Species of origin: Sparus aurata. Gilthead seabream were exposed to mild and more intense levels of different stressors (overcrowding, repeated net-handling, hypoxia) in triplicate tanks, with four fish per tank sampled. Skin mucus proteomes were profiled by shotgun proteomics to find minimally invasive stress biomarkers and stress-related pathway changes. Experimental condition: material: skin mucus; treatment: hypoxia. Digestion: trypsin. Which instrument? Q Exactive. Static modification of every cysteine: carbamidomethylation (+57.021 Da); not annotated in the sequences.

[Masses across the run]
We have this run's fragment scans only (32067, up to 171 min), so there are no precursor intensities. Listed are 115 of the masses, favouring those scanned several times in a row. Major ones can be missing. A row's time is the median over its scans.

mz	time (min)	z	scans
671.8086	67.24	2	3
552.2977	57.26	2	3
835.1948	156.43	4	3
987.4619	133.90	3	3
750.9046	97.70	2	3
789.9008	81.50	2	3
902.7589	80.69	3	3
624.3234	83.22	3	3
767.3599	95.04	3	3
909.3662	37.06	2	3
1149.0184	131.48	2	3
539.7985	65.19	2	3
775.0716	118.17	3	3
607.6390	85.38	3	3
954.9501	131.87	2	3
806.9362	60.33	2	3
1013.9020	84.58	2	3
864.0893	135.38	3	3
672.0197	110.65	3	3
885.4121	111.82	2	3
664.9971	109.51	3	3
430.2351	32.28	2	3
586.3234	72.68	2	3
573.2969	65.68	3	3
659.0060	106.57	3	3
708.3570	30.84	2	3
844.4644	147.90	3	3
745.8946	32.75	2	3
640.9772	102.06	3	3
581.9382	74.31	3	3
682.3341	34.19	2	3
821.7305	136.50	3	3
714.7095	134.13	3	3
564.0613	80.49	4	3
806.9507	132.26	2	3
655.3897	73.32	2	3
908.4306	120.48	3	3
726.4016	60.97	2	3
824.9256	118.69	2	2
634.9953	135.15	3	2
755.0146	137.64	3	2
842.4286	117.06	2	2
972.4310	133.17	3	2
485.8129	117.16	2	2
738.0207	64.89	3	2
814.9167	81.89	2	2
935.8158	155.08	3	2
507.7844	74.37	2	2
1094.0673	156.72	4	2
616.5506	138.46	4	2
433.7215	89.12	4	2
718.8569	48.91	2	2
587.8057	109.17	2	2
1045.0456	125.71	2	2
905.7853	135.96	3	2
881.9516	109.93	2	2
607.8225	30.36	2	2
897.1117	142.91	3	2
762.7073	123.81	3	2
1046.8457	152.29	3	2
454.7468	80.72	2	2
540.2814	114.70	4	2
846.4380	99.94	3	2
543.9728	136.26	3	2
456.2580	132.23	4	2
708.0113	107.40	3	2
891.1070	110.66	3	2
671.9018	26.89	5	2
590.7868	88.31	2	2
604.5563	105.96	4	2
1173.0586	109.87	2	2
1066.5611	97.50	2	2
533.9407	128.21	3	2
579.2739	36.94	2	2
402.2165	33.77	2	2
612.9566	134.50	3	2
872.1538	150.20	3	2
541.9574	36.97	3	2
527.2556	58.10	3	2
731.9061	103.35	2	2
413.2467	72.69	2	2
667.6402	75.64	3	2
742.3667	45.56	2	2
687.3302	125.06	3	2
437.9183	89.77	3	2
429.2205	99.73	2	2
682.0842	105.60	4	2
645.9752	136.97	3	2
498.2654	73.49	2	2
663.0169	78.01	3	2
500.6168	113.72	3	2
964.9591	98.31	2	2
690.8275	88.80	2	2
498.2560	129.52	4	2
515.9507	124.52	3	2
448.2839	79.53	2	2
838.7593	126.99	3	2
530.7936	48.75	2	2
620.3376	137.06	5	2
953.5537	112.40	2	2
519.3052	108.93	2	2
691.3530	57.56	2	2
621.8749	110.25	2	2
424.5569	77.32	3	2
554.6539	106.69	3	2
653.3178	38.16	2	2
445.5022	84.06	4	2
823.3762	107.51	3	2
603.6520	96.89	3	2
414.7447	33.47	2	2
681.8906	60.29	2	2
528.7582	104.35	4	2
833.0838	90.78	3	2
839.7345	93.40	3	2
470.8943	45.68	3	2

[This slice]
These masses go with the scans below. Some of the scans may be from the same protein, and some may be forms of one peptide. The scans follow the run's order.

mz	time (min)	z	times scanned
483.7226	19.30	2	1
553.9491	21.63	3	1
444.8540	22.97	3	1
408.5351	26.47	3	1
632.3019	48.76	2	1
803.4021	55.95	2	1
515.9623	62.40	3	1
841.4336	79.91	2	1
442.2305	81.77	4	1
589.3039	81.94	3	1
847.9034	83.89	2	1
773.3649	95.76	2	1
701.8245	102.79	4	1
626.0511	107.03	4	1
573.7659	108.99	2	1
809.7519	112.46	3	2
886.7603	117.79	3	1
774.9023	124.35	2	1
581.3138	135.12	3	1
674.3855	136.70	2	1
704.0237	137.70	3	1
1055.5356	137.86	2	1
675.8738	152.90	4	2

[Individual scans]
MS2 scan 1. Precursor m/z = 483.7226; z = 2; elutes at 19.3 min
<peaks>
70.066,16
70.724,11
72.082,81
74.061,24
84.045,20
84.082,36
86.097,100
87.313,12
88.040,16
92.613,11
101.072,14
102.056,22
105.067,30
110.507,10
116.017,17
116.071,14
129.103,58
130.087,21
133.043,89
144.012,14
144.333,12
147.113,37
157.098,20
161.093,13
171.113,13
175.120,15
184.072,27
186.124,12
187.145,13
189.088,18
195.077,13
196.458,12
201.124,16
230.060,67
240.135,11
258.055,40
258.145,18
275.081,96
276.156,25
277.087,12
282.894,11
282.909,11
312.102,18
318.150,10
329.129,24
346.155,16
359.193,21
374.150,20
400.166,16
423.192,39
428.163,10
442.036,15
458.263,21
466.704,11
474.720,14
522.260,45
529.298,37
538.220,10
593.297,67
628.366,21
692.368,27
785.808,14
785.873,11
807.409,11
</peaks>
Peptide: CNVAVM(+15.99)EK, probability 99%
Source protein: Serine peptidase inhibitor, Kunitz type 1 a (spint1a, A0A671XD07)
Annotated peaks:
275.081: b2+
133.043: a1+
72.082: imm(V)
593.297: y5+
129.103: y1-H2O+
522.260: y4+
258.055: b2-NH3+
423.192: y3+
529.298: y5-CH4SO+
147.113: y1+
84.082: imm(K-NH3)
692.368: y6+
276.156: y2+
102.056: imm(E)
130.087: y1-NH3+
458.263: y4-CH4SO+
628.366: y6-CH4SO+
359.193: y3-CH4SO+
374.150: b3+
84.045: imm(E-H2O)
258.145: y2-H2O+
346.155: a3+
474.720: parent-H2O++
171.113: internal-VA
277.087: internal-M(+15.99)E
428.163: b4-NH3+
318.150: internal-AVM(+15.99)

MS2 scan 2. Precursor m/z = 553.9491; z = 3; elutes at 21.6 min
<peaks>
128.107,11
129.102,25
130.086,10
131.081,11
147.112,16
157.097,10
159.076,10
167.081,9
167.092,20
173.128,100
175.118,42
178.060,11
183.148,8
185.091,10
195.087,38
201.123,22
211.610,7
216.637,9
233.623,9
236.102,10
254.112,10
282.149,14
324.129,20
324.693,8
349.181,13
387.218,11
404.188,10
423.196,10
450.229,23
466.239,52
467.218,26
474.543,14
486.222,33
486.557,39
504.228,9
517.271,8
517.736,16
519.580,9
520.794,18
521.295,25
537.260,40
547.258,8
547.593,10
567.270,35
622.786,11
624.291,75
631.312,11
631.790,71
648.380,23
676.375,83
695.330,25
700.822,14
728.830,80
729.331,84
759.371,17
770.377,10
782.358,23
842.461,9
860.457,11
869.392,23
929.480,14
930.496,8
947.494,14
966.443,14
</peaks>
Peptide: EPTRPLPSSASSTSSR, probability 99%
Source protein: Conserved oligomeric Golgi complex subunit 2 (COG2, A0A671TSV0)
Annotated peaks:
676.375: b6-H2O+
624.291: y6+
466.239: b4-H2O+
175.118: y1+
537.260: y5+
467.218: b4-NH3+
695.330: y7+
869.392: y9+
450.229: y4+
782.358: y8+
282.149: b5-H2O++
966.443: y10+
947.494: b9-H2O+
349.181: y3+
860.457: b8-H2O+
387.218: b7-H2O++
233.623: b4-H2O++
Another precursor seems to contribute: VTM(+15.99)QNLNDR [z=2] - b2+ 201.123, y3+ 404.188, y4+ 517.271, y5+ 631.312, y6+ 759.371

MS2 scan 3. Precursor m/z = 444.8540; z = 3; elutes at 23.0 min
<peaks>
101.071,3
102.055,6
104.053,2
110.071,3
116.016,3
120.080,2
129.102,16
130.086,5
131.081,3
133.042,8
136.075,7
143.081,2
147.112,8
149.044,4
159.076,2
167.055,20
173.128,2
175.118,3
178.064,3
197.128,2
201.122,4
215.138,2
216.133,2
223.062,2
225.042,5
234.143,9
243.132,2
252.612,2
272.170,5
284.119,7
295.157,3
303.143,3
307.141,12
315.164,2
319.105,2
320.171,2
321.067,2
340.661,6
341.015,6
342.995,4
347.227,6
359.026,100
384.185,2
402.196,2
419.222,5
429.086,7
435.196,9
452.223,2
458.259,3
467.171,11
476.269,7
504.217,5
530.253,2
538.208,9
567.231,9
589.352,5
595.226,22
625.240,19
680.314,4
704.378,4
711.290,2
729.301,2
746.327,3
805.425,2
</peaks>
Peptide: YRDCISACCK, probability 99%
Source protein: Serine peptidase inhibitor, Kunitz type 1 a (spint1a, A0A671XD07)
Annotated peaks:
595.226: b4+
625.240: y5+
129.102: y1-H2O+
307.141: y2+
467.171: y3+
538.208: y4+
567.231: a4+
435.196: b3+
133.042: imm(C(cam))
147.112: y1+
136.075: imm(Y)
130.086: y1-NH3+
303.143: b2-NH3+
319.105: internal-SAC
320.171: b2+
Another precursor seems to contribute: KGESQTDIEISK [z=3] - y2+ 234.143, b3+ 315.164, y3+ 347.227, b4+ 402.196, y4+ 476.269, b5+ 530.253, y5+ 589.352, y6+ 704.378, b7+ 746.327, y7+ 805.425

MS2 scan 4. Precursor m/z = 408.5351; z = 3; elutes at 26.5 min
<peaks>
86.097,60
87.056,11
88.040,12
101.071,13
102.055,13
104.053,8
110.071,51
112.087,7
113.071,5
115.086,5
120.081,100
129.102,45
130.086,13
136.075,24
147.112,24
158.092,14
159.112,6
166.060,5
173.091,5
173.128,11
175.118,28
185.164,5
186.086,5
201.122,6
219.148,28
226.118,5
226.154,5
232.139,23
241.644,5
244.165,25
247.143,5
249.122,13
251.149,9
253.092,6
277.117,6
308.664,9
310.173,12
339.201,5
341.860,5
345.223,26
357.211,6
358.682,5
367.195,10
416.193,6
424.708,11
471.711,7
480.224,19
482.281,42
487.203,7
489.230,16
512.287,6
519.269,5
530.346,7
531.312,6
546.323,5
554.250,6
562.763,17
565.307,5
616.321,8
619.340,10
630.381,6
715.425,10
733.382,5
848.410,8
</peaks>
Peptide: VFEDNHHLGR, probability 99%
Source protein: Arachidonate 12-lipoxygenase, 12R-type-like (LOC115592157, A0A671WZH0)
Annotated peaks:
120.081: imm(F)
86.097: imm(L/I)
110.071: imm(H)
482.281: y4+
175.118: y1+
219.148: a2+
345.223: y3+
232.139: y2+
480.224: y8-H2O++
562.763: y9++
489.230: y8++
158.092: y1-NH3+
102.055: imm(E)
249.122: internal-FE-CO
88.040: imm(D)
310.173: y5++
87.056: imm(N)
424.708: y7++
367.195: y6++
619.340: y5+
251.149: internal-HL
848.410: y7+
112.087: imm(R-NH3)
554.250: y9-NH3++
277.117: internal-FE
416.193: y7-NH3++
358.682: y6-NH3++
733.382: y6+
247.143: b2+
241.644: y4++

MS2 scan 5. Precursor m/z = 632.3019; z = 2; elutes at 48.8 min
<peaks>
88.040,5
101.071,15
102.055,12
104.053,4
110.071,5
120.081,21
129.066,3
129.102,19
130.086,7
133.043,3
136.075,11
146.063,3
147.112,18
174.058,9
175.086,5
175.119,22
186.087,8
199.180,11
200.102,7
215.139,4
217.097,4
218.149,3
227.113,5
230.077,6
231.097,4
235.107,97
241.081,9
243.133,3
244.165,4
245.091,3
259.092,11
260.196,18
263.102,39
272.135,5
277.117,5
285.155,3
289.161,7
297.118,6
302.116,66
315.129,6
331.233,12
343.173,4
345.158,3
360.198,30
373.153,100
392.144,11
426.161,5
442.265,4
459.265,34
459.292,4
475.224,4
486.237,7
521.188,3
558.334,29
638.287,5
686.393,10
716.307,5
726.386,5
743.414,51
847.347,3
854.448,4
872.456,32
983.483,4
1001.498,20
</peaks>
Peptide: DFEEGQVVANR, probability 99%
Source protein: Tripartite motif containing 35-28 (trim35-28, A0A671WH86)
Annotated peaks:
235.107: a2+
743.414: y7+
263.102: b2+
459.265: y4+
872.456: y8+
360.198: y3+
558.334: y5+
175.119: y1+
120.081: imm(F)
1001.498: y9+
101.071: imm(Q)
102.055: imm(E)
392.144: b3+
259.092: internal-EE
686.393: y6+
241.081: internal-EE-H2O
186.087: internal-GQ
289.161: y2+
315.129: internal-EGQ
297.118: internal-EGQ-H2O
272.135: y2-NH3+
88.040: a1+
726.386: y7-NH3+
277.117: internal-FE
983.483: y9-H2O+
231.097: internal-EE-CO
854.448: y8-H2O+
343.173: y3-NH3+
285.155: internal-GQV
245.091: b2-H2O+
521.188: b4+

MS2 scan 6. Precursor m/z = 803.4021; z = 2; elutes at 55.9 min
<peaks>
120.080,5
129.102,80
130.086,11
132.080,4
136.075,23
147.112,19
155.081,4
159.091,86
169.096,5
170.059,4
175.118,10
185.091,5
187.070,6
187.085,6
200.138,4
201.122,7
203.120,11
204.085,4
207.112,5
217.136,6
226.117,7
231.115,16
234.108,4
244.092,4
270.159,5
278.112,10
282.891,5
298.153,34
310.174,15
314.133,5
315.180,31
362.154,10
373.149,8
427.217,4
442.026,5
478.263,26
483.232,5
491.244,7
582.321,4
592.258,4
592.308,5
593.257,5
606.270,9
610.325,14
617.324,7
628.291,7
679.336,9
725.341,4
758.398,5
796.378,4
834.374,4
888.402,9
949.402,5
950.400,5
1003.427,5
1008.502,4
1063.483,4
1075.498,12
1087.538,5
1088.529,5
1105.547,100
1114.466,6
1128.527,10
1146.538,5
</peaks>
Peptide: GEWKPSEISNPAYK, probability 99%
Source protein: Calreticulin (CALR, A0A671VE88)
Annotated peaks:
1105.547: y10+
159.091: imm(W)
129.102: y1-H2O+
315.180: internal-WK
478.263: y4+
136.075: imm(Y)
147.112: y1+
310.174: y2+
130.086: y1-NH3+
1128.527: b10+
679.336: y6+
373.149: b3+
617.324: y11++
628.291: internal-PSEISN
201.122: internal-IS
187.070: b2+
483.232: b4-H2O+
592.308: y5+
1088.529: y10-NH3+
169.096: internal-PA
185.091: internal-PS
1087.538: y10-H2O+
314.133: internal-PSE
1008.502: y9+
427.217: internal-PSEI

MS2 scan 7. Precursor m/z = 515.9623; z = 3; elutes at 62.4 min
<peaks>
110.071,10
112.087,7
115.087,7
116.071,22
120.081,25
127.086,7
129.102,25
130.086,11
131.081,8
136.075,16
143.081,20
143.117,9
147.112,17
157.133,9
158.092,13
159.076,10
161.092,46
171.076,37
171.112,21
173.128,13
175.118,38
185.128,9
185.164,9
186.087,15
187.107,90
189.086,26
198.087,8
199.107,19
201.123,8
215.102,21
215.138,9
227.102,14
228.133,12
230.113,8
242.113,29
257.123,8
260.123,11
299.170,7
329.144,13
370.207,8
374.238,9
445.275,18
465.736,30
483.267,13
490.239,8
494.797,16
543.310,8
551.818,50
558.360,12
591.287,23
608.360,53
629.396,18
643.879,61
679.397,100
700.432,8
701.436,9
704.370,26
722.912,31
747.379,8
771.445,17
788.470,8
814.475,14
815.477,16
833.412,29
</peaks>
Peptide: TSAALNTVGTVISRR, probability 99%
Source protein: Tpd52 like 2b (TPD52L2, A0A671Z1E7)
Annotated peaks:
679.397: y13++
643.879: y12++
608.360: y11++
551.818: y10++
161.092: a2+
175.118: y1+
171.076: b2-H2O+
722.912: y14++
242.113: b3-H2O+
189.086: b2+
143.081: internal-AA
771.445: y7-NH3+
494.797: y9++
173.128: internal-TV-CO
158.092: y1-NH3+
228.133: internal-LN
260.123: b3+
159.076: internal-SA
157.133: internal-AL-CO
185.128: internal-AL
131.081: internal-SA-CO
201.123: internal-TV
370.207: internal-AALN
543.310: y10-NH3++
230.113: internal-SAA
788.470: y7+
299.170: internal-ALN
115.087: internal-AA-CO
112.087: imm(R-NH3)
Another precursor seems to contribute: DVNAAIANIK [z=2] - y1+ 147.112, b2+ 215.102, b3+ 329.144, y3+ 374.238, y4+ 445.275, y5+ 558.360, y6+ 629.396, y7+ 700.432, y8+ 814.475

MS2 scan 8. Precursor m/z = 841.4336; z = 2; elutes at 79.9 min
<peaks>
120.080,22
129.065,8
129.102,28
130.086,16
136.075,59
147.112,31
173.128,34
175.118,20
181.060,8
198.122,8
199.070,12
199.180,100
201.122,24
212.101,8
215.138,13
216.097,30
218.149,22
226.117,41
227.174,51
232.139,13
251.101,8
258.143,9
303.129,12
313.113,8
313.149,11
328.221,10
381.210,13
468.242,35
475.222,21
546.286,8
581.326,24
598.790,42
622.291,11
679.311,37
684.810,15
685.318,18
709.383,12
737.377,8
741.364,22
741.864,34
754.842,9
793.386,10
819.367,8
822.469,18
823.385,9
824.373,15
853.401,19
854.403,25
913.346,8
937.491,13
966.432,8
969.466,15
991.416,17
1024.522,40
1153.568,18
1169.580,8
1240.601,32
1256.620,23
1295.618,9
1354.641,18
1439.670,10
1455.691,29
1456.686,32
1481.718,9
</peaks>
Peptide: LITNSESDLQLSYAK, probability 99%
Source protein: Zinc finger ZZ-type and EF-hand domain containing 1 (ZZEF1, A0A671TZN4)
Annotated peaks:
199.180: a2+
136.075: imm(Y)
227.174: b2+
1024.522: y9+
468.242: y4+
1240.601: y11+
1456.686: y13+ 13C
147.112: y1+
216.097: internal-TN
1455.691: y13+
129.102: y1-H2O+
581.326: y5+
201.122: y2-NH3+
218.149: y2+
1354.641: y12+
822.469: y7+
1153.568: y10+
130.086: y1-NH3+
381.210: y3+
215.138: internal-IT
937.491: y8+
303.129: internal-TNS
709.383: y6+
328.221: b3+
251.101: internal-SY

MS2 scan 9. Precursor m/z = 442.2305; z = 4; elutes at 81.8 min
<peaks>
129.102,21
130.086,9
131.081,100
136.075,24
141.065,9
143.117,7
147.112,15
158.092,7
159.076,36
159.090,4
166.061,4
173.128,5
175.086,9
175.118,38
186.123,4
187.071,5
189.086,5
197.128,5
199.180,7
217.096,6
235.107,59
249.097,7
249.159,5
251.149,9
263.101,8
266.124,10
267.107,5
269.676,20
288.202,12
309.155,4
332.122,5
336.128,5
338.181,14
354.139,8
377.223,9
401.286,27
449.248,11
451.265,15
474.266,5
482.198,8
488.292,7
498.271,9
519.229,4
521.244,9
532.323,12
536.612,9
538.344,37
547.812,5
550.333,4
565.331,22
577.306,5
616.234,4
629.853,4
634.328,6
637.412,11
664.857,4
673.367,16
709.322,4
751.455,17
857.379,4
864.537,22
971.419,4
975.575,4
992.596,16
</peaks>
Peptide: SADFSEHQLNVHLLR, probability 99%
Source protein: Arachidonate 12-lipoxygenase, 12R-type-like (LOC115592157, A0A671WZH0)
Annotated peaks:
131.081: a2+
235.107: internal-FS
175.118: y1+
538.344: y4+
159.076: b2+
401.286: y3+
565.331: y9++
864.537: y7+
269.676: y4++
751.455: y6+
673.367: y11++
992.596: y8+
288.202: y2+
449.248: y11+++
637.412: y5+
266.124: internal-HQ
377.223: y9+++
251.149: internal-HL
536.612: y13+++
141.065: b2-H2O+
498.271: y12+++
482.198: internal-SEHQ
263.101: internal-DF
354.139: internal-SEH
158.092: y1-NH3+
488.292: y8-NH3++
249.097: internal-EH-H2O
217.096: internal-FS-H2O
267.107: internal-EH
187.071: internal-AD
336.128: internal-SEH-H2O
664.857: y11-NH3++
975.575: y8-NH3+
629.853: y10++

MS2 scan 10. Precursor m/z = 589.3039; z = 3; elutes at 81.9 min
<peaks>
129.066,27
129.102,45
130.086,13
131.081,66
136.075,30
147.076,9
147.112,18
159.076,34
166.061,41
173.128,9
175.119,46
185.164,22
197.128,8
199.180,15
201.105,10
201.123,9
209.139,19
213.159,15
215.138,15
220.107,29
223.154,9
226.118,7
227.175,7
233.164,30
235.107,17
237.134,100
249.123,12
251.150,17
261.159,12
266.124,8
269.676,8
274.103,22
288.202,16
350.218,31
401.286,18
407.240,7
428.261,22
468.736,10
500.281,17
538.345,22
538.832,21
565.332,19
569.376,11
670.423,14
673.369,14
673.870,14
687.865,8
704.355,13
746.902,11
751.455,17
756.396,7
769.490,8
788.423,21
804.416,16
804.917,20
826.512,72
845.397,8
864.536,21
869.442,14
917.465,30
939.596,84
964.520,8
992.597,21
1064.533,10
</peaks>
Same neutral mass as scan 9, in a different charge state and at about the same time. Shared peaks include that scan's y3+, y4+, y4++, y6+, y7+, y8+, y9++ and y11++.
Peptide: SADFSEHQLNVHLLR, probability 99%
Source protein: Arachidonate 12-lipoxygenase, 12R-type-like (LOC115592157, A0A671WZH0)
Annotated peaks:
131.081: a2+
175.119: y1+
159.076: b2+
350.218: internal-VHL
538.345: y4+
274.103: b3+
864.536: y7+
992.597: y8+
804.917: y13++ 13C
565.332: y9++
401.286: y3+
751.455: y6+
288.202: y2+
804.416: y13++
673.369: y11++
673.870: y11++ 13C
746.902: y12++
269.676: y4++

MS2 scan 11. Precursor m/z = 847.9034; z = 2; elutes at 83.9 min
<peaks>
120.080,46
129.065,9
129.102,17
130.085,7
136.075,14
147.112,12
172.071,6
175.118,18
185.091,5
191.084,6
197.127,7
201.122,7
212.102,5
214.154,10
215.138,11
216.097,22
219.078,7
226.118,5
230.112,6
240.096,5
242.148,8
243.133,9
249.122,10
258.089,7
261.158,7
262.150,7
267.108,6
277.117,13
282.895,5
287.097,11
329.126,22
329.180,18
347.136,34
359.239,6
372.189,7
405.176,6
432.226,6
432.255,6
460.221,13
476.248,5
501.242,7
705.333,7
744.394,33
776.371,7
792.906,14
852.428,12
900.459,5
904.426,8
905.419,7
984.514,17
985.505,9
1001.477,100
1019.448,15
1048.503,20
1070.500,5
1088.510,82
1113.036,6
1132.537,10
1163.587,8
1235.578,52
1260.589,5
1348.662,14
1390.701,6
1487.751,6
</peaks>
Peptide: MSQLFSPCPNTGISR, probability 99%
Source protein: fructose-2,6-bisphosphate 2-phosphatase (tigarb, A0A671W1H5)
Annotated peaks:
1001.477: y9+
1088.510: y10+
1235.578: y11+
120.080: imm(F)
347.136: b3+
744.394: y7+
329.126: b3-H2O+
216.097: internal-SQ
329.180: internal-SQL
175.118: y1+
1348.662: y12+
460.221: b4+
214.154: internal-QL-CO
904.426: y8+
242.148: internal-QL
261.158: internal-LF
219.078: b2+
501.242: y9++
201.122: internal-IS
258.089: internal-PC
262.150: y2+
432.226: a4+
432.255: y4+
191.084: a2+
1070.500: y10-H2O+
185.091: internal-SP
476.248: internal-SQLF
212.102: internal-PN

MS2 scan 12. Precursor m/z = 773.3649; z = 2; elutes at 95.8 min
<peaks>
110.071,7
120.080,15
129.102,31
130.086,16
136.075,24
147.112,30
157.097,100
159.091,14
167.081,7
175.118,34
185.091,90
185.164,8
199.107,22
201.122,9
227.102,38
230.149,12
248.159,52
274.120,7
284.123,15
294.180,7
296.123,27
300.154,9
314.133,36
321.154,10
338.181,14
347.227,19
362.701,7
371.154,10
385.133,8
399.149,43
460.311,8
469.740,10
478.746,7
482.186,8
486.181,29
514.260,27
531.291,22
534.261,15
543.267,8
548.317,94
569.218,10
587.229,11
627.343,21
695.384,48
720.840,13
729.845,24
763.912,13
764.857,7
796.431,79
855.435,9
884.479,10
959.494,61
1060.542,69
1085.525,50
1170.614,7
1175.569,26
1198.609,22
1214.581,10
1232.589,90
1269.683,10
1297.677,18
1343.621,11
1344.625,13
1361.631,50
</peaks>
Peptide: SPEGDTYTFPIYR, probability 99%
Source protein: Arachidonate 12-lipoxygenase, 12R-type-like (LOC115592157, A0A671WZH0)
Annotated peaks:
157.097: a2+
548.317: y4+
185.091: b2+
1232.589: y10+
796.431: y6+
1060.542: y8+
959.494: y7+
1361.631: y11+
695.384: y5+
399.149: internal-PEGD
227.102: internal-PE
314.133: b3+
175.118: y1+
486.181: b5+
296.123: b3-H2O+
1175.569: y9+
729.845: y12++
136.075: imm(Y)
199.107: internal-PE-CO
531.291: y4-NH3+
120.080: imm(F)
284.123: internal-PEG
338.181: y2+
1344.625: y11-H2O+ 13C
720.840: y12-H2O++
1343.621: y11-H2O+
587.229: b6+
321.154: y2-NH3+
1214.581: y10-H2O+
371.154: b4+
569.218: b6-H2O+
167.081: b2-H2O+

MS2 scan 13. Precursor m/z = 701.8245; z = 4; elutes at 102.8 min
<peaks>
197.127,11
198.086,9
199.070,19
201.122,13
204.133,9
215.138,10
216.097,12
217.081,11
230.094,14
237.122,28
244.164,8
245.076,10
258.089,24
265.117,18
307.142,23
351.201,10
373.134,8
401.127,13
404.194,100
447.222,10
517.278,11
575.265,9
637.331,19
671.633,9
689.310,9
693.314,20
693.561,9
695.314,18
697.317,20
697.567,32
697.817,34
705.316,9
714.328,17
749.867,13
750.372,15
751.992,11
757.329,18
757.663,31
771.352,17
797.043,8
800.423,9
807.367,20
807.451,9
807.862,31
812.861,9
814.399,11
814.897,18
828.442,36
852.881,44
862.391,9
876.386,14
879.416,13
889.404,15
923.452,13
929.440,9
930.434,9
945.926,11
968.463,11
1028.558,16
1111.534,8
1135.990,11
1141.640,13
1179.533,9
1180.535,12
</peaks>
Peptide: QSSDFVHLGRYPEDHFNEEIPCK, probability 90%
Source protein: Arachidonate 12-lipoxygenase, 12R-type-like (LOC115592157, A0A671WZH0)
Annotated peaks:
404.194: y3+
697.817: parent-NH3++++ 13C
697.567: parent-NH3++++
807.862: b14-NH3++
307.142: y2+
697.317: parent-H2O++++
807.367: b14-H2O++
199.070: b2-NH3+
714.328: y17+++
889.404: y7+
876.386: b15-NH3++
401.127: b4-NH3+
216.097: b2+
945.926: y15++
1135.990: b19-NH3++
517.278: y4+
198.086: b2-H2O+
373.134: internal-NEE

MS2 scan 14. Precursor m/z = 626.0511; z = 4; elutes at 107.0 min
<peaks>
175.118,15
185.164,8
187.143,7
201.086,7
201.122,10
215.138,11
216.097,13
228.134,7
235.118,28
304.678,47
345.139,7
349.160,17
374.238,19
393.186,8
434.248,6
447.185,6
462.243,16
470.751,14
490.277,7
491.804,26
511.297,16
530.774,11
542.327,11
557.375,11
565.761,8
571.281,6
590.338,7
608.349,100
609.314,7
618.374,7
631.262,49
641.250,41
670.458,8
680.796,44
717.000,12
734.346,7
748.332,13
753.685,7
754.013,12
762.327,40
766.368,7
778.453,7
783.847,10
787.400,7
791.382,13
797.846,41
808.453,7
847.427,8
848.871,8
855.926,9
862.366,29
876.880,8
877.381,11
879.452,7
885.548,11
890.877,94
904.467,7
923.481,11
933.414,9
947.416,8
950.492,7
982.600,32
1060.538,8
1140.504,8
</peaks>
Peptide: (-17.03)-QREEDYRWDVYAEGIPHNIK, probability 99%
Source protein: Arachidonate 12-lipoxygenase, 12R-type-like (LOC115592157, A0A671WZH0)
Annotated peaks:
608.349: y5+
890.877: b14++
631.262: b9++
304.678: y5++
680.796: b10++
641.250: b5+
797.846: b12++
762.327: b11++
862.366: b13++
235.118: internal-PH
374.238: y3+
349.160: internal-PHN
511.297: y4+
462.243: internal-IPHN
947.416: b15++
228.134: internal-NI
778.453: y7+
201.086: internal-AE

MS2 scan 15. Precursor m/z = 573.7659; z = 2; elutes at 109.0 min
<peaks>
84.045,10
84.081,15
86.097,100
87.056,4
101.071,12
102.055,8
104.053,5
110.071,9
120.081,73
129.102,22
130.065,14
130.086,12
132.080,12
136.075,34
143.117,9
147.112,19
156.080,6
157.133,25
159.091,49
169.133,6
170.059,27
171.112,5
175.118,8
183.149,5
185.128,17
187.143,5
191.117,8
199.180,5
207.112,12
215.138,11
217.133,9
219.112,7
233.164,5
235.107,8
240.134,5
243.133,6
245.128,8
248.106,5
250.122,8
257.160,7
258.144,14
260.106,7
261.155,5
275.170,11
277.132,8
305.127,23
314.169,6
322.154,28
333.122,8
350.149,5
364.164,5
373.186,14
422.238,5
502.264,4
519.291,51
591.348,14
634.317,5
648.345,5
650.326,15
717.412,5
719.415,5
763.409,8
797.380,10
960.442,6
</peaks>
Peptide: WYYDPFQK, probability 99%
Source protein: Serine peptidase inhibitor, Kunitz type 1 a (spint1a, A0A671XD07)
Annotated peaks:
120.081: imm(F)
519.291: y4+
159.091: imm(W)
136.075: imm(Y)
322.154: a2+
129.102: y1-H2O+
147.112: y1+
84.081: imm(K-NH3)
373.186: internal-PFQ
258.144: y2-NH3+
101.071: imm(Q)
130.086: y1-NH3+
275.170: y2+
84.045: imm(Q-NH3)
797.380: y6+
257.160: y2-H2O+
960.442: y7+
634.317: y5+
422.238: y3+
350.149: b2+
502.264: y4-NH3+

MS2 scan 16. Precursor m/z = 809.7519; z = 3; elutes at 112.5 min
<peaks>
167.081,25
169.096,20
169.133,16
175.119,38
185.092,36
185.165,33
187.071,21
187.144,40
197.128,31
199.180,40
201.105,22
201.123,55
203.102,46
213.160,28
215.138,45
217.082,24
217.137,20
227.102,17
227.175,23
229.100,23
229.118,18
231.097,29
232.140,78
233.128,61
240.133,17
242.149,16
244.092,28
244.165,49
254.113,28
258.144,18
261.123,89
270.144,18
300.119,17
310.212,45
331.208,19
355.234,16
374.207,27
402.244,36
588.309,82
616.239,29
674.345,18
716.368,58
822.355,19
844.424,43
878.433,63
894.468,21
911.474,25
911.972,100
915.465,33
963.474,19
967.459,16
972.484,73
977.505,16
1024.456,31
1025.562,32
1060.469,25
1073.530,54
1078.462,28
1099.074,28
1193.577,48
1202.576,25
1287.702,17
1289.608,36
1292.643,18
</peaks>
Peptide: LLQGQGVDTLLSETGAQQGEAVGR, probability 99%
Source protein: fructose-2,6-bisphosphate 2-phosphatase (tigarb, A0A671W1H5)
Annotated peaks:
588.309: y6+
232.140: y2+
972.484: y10+
716.368: y7+
1073.530: y11+
844.424: y8+
199.180: a2+
175.119: y1+
402.244: y4+
1289.608: y13+
915.465: y9+
1025.562: b10+
1202.576: y12+
227.175: b2+
894.468: b9-H2O+
331.208: y3+
355.234: b3+

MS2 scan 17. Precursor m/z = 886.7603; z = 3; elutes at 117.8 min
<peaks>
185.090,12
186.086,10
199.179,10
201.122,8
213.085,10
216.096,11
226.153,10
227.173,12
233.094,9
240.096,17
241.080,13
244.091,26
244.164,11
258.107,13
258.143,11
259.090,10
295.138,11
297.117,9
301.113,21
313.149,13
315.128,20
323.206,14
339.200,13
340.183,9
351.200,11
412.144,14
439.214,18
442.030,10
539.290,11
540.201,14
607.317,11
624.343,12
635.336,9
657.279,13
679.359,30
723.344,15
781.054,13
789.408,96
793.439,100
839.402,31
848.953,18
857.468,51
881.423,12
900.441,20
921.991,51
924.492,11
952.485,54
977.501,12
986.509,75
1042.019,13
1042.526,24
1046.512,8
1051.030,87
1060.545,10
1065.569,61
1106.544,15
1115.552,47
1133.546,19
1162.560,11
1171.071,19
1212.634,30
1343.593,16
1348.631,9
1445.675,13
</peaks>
Peptide: GAGDQEEEEQPLQAVLVADSFNRR, probability 90%
Source protein: Translation initiation factor eIF2B subunit epsilon (EIF2B5, A0A671Y6H5)
Annotated peaks:
793.439: y14++
1051.030: y18++
986.509: y17++
921.991: y16++
857.468: y15++
1115.552: y19++
679.359: y5+
244.091: internal-DQ
1042.526: y18-NH3++
301.113: b4+
1171.071: y20-NH3++
848.953: y15-NH3++
240.096: internal-QE-H2O
1106.544: y19-H2O++
540.201: b6-H2O+
412.144: b5-NH3+
1042.019: y18-H2O++
241.080: internal-EE-H2O
339.200: internal-QPL
258.107: internal-QE
624.343: y11++
977.501: y17-H2O++
539.290: y9++
216.096: internal-DQ-CO
1060.545: y9-NH3+
259.090: internal-EE
186.086: b3+
340.183: y5++
Another precursor seems to contribute: TMILQHDIIFPSQSEQPGPVYEK [z=3] - b2+ 233.094, y3+ 439.214, y5+ 635.336, y7+ 789.408, b7+ 839.402, b8+ 952.485, y9+ 1046.512, b9+ 1065.569, y10+ 1133.546, b10+ 1212.634, y12+ 1348.631, y13+ 1445.675

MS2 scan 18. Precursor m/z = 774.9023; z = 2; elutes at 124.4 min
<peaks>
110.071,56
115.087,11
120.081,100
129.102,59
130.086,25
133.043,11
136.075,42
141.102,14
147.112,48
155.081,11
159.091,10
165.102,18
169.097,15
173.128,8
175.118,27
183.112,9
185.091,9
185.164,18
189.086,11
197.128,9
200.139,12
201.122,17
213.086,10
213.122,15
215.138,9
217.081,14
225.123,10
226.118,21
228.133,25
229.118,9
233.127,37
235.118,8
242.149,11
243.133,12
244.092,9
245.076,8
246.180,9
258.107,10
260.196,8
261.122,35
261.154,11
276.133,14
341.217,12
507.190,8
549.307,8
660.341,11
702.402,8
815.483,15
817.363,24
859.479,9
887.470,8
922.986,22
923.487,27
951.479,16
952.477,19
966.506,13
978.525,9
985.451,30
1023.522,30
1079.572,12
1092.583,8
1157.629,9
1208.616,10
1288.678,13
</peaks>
Peptide: PYMDQVIVEEVVK, probability 99%
Source protein: Conserved oligomeric Golgi complex subunit 2 (COG2, A0A671TSV0)
Annotated peaks:
129.102: y1-H2O+
147.112: y1+
136.075: imm(Y)
233.127: a2+
261.122: b2+
130.086: y1-NH3+
815.483: y7+
1288.678: y11+
341.217: internal-QVI
1157.629: y10+
246.180: y2+
702.402: y6+
507.190: b4+

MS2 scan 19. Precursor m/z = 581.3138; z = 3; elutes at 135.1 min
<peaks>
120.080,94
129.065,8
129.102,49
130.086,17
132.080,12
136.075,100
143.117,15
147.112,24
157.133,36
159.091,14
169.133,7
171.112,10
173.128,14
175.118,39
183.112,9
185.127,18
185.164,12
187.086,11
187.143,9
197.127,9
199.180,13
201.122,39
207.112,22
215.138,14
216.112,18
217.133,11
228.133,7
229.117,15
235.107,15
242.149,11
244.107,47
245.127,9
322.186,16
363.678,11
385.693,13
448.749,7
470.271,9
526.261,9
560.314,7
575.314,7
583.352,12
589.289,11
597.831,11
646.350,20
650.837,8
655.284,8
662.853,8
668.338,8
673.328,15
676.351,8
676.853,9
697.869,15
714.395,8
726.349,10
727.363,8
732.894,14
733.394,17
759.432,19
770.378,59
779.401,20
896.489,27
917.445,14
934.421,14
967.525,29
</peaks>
Peptide: LAYAENIAHLAESALR, probability 99%
Source protein: non-specific serine/threonine protein kinase (PIK3R4, A0A671X0B2)
Annotated peaks:
136.075: imm(Y)
175.118: y1+
157.133: a2+
967.525: y9+
896.489: y8+
779.401: y14++
646.350: y6+
759.432: y7+
185.127: b2+
322.186: internal-IAH
697.869: y13++
597.831: y11++
448.749: y8++
575.314: y5+

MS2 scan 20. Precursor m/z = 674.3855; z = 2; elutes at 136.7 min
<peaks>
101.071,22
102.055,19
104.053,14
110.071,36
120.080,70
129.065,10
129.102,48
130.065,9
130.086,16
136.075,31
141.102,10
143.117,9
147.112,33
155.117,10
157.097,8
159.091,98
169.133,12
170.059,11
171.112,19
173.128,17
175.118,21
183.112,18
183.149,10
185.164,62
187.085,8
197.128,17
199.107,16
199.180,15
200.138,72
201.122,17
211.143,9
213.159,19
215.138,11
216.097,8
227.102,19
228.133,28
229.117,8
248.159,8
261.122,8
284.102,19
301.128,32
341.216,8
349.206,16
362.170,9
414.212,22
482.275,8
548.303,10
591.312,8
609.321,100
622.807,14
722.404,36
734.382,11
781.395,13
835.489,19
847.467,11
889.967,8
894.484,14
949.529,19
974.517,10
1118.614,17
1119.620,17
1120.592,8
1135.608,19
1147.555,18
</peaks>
Peptide: LVWNLLPYTTK, probability 99%
Source protein: Signal transducer and activator of transcription (LOC115571114, A0A671V3S9)
Annotated peaks:
609.321: y5+
159.091: imm(W)
185.164: a2+
129.102: y1-H2O+
722.404: y6+
147.112: y1+
136.075: imm(Y)
414.212: internal-WNL
213.159: b2+
835.489: y7+
949.529: y8+
1135.608: y9+
349.206: y3+
130.086: y1-NH3+
362.170: internal-PYT
341.216: internal-NLL
591.312: y5-H2O+
248.159: y2+

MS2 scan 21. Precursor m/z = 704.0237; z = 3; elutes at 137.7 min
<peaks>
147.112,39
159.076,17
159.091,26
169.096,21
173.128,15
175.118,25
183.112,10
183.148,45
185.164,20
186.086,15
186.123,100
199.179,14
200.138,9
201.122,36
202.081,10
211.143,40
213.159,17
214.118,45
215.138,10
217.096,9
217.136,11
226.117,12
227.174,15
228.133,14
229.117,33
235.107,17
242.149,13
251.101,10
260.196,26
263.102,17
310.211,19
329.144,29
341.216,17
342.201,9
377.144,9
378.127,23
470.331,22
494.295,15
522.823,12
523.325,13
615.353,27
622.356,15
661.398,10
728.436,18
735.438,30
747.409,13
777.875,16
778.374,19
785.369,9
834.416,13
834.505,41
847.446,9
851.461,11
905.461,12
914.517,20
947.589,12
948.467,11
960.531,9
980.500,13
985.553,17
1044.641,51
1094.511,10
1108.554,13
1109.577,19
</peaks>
Peptide: FDDFNNQGQPLVIQFTVK, probability 99%
Source protein: Calreticulin (CALR, A0A671VE88)
Annotated peaks:
1044.641: y9+
834.505: y7+
147.112: y1+
735.438: y6+
378.127: b3+
310.211: internal-PLV
235.107: a2+
341.216: internal-VIQ
263.102: b2+
622.356: y5+
494.295: y4+
523.325: y9++ 13C
522.823: y9++
947.589: y8+
377.144: internal-DFN

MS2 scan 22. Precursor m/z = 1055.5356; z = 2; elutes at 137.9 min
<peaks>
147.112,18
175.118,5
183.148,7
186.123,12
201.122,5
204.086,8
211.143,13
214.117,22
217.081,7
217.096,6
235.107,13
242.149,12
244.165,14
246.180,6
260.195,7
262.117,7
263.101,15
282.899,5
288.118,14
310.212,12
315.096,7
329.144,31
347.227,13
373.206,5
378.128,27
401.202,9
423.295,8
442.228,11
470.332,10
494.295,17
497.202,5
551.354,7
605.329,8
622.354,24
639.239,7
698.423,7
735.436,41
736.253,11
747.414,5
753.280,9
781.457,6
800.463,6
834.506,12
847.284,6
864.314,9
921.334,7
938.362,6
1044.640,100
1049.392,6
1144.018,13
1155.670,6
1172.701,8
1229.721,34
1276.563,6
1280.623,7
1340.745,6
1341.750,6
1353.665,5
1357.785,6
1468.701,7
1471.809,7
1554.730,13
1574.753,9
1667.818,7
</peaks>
Same neutral mass as scan 21, in a different charge state and at about the same time. Recurring here: that scan's b2+, b3+, y1+, y4+, y5+, y6+, y7+ and y9+.
Peptide: FDDFNNQGQPLVIQFTVK, probability 99%
Source protein: Calreticulin (CALR, A0A671VE88)
Annotated peaks:
1044.640: y9+
735.436: y6+
1229.721: y11+
378.128: b3+
622.354: y5+
147.112: y1+
494.295: y4+
263.101: b2+
211.143: internal-PL
235.107: a2+
347.227: y3+
834.506: y7+
242.149: internal-IQ
310.212: internal-PLV
736.253: b6-NH3+
753.280: b6+
864.314: b7-NH3+
605.329: y5-NH3+
1172.701: y10+
423.295: internal-PLVI
262.117: internal-FN
551.354: internal-PLVIQ
183.148: internal-PL-CO
1471.809: y13+
639.239: b5+
921.334: b8-NH3+
698.423: internal-PLVIQF
1049.392: b9-NH3+
246.180: y2+
1357.785: y12+
1341.750: y12-NH3+ 13C
1276.563: b11+
1340.745: y12-NH3+
1155.670: y10-NH3+
938.362: b8+
201.122: internal-TV

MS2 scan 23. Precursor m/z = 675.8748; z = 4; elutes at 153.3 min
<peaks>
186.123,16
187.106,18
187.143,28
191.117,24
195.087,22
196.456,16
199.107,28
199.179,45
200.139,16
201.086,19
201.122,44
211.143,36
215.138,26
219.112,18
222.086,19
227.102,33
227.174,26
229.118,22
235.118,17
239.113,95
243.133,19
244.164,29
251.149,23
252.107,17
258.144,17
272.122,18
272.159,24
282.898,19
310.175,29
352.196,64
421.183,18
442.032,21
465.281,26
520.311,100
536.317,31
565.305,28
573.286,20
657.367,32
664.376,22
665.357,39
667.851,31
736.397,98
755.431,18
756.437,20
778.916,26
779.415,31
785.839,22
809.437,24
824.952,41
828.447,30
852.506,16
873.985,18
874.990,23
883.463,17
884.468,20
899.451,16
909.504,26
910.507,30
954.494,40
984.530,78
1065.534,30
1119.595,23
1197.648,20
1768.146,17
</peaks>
Peptide: THLLAEAFAVSLLHNVPMVHPLYK, probability 99%
Source protein: Arachidonate 12-lipoxygenase, 12R-type-like (LOC115592157, A0A671WZH0)
Annotated peaks:
520.311: y4+
736.397: b7+
239.113: b2+
984.530: y8+
352.196: b3+
199.179: internal-LL-CO
201.122: internal-SL
954.494: b9+
665.357: b6+
211.143: internal-PL
657.367: y5+
667.851: y11++
536.317: b5+
310.175: y2+
227.174: internal-LL
909.504: y16++
465.281: b4+
191.117: internal-AF-CO
809.437: b15++
251.149: internal-HL
1197.648: y10+
756.437: y6+
201.086: internal-AE
272.122: internal-AEA
873.985: y15++
187.106: internal-VS
219.112: internal-AF
235.118: internal-HP
252.107: internal-HN
258.144: internal-AVS
883.463: b8+

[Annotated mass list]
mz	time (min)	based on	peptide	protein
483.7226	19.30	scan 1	CNVAVM(+15.99)EK	spint1a
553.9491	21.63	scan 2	EPTRPLPSSASSTSSR	COG2
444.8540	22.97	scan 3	YRDCISACCK	spint1a
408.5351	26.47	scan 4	VFEDNHHLGR	Arachidonate 12-lipoxygenase, 12R-type-like (A0A671WZH0)
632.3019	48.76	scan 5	DFEEGQVVANR	trim35-28
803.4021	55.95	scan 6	GEWKPSEISNPAYK	CALR
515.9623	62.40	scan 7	TSAALNTVGTVISRR	TPD52L2
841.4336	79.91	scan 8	LITNSESDLQLSYAK	ZZEF1
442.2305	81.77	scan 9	SADFSEHQLNVHLLR	Arachidonate 12-lipoxygenase, 12R-type-like (A0A671WZH0)
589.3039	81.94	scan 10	SADFSEHQLNVHLLR	Arachidonate 12-lipoxygenase, 12R-type-like (A0A671WZH0)
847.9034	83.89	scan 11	MSQLFSPCPNTGISR	tigarb
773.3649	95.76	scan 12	SPEGDTYTFPIYR	Arachidonate 12-lipoxygenase, 12R-type-like (A0A671WZH0)
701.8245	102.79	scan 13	QSSDFVHLGRYPEDHFNEEIPCK	Arachidonate 12-lipoxygenase, 12R-type-like (A0A671WZH0)
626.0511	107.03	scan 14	(-17.03)-QREEDYRWDVYAEGIPHNIK	Arachidonate 12-lipoxygenase, 12R-type-like (A0A671WZH0)
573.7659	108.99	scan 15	WYYDPFQK	spint1a
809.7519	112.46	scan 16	LLQGQGVDTLLSETGAQQGEAVGR	tigarb
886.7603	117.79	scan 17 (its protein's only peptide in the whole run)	GAGDQEEEEQPLQAVLVADSFNRR	EIF2B5 (rests on one peptide)
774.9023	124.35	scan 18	PYMDQVIVEEVVK	COG2
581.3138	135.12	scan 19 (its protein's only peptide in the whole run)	LAYAENIAHLAESALR	PIK3R4 (rests on one peptide)
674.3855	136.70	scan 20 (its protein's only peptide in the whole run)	LVWNLLPYTTK	Signal transducer and activator of transcription (A0A671V3S9) (rests on one peptide)
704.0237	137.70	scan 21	FDDFNNQGQPLVIQFTVK	CALR
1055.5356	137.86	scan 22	FDDFNNQGQPLVIQFTVK	CALR
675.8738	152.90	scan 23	THLLAEAFAVSLLHNVPMVHPLYK	Arachidonate 12-lipoxygenase, 12R-type-like (A0A671WZH0)

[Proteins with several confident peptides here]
- Scans 1, 3 and 15: 3 peptides of Serine peptidase inhibitor, Kunitz type 1 a (spint1a, A0A671XD07). These scans cover residues 67-76, 80-87 and 389-396 of its 509 residues.
- Scans 2 and 18: 2 peptides of Conserved oligomeric Golgi complex subunit 2 (COG2, A0A671TSV0). These scans cover residues 250-262 and 469-484 of its 728 residues.
- Scans 4, 9, 10, 12, 13, 14 and 23: 6 peptides of Arachidonate 12-lipoxygenase, 12R-type-like (LOC115592157, A0A671WZH0). These scans cover residues 93-105, 123-132, 141-160, 356-394 and 607-629 of its 670 residues.
- Scans 6, 21 and 22: 2 peptides of Calreticulin (CALR, A0A671VE88). These scans cover residues 82-99 and 274-287 of its 414 residues.
- Scans 11 and 16: 2 peptides of fructose-2,6-bisphosphate 2-phosphatase (tigarb, A0A671W1H5). These scans cover residues 56-79 and 255-269 of its 304 residues.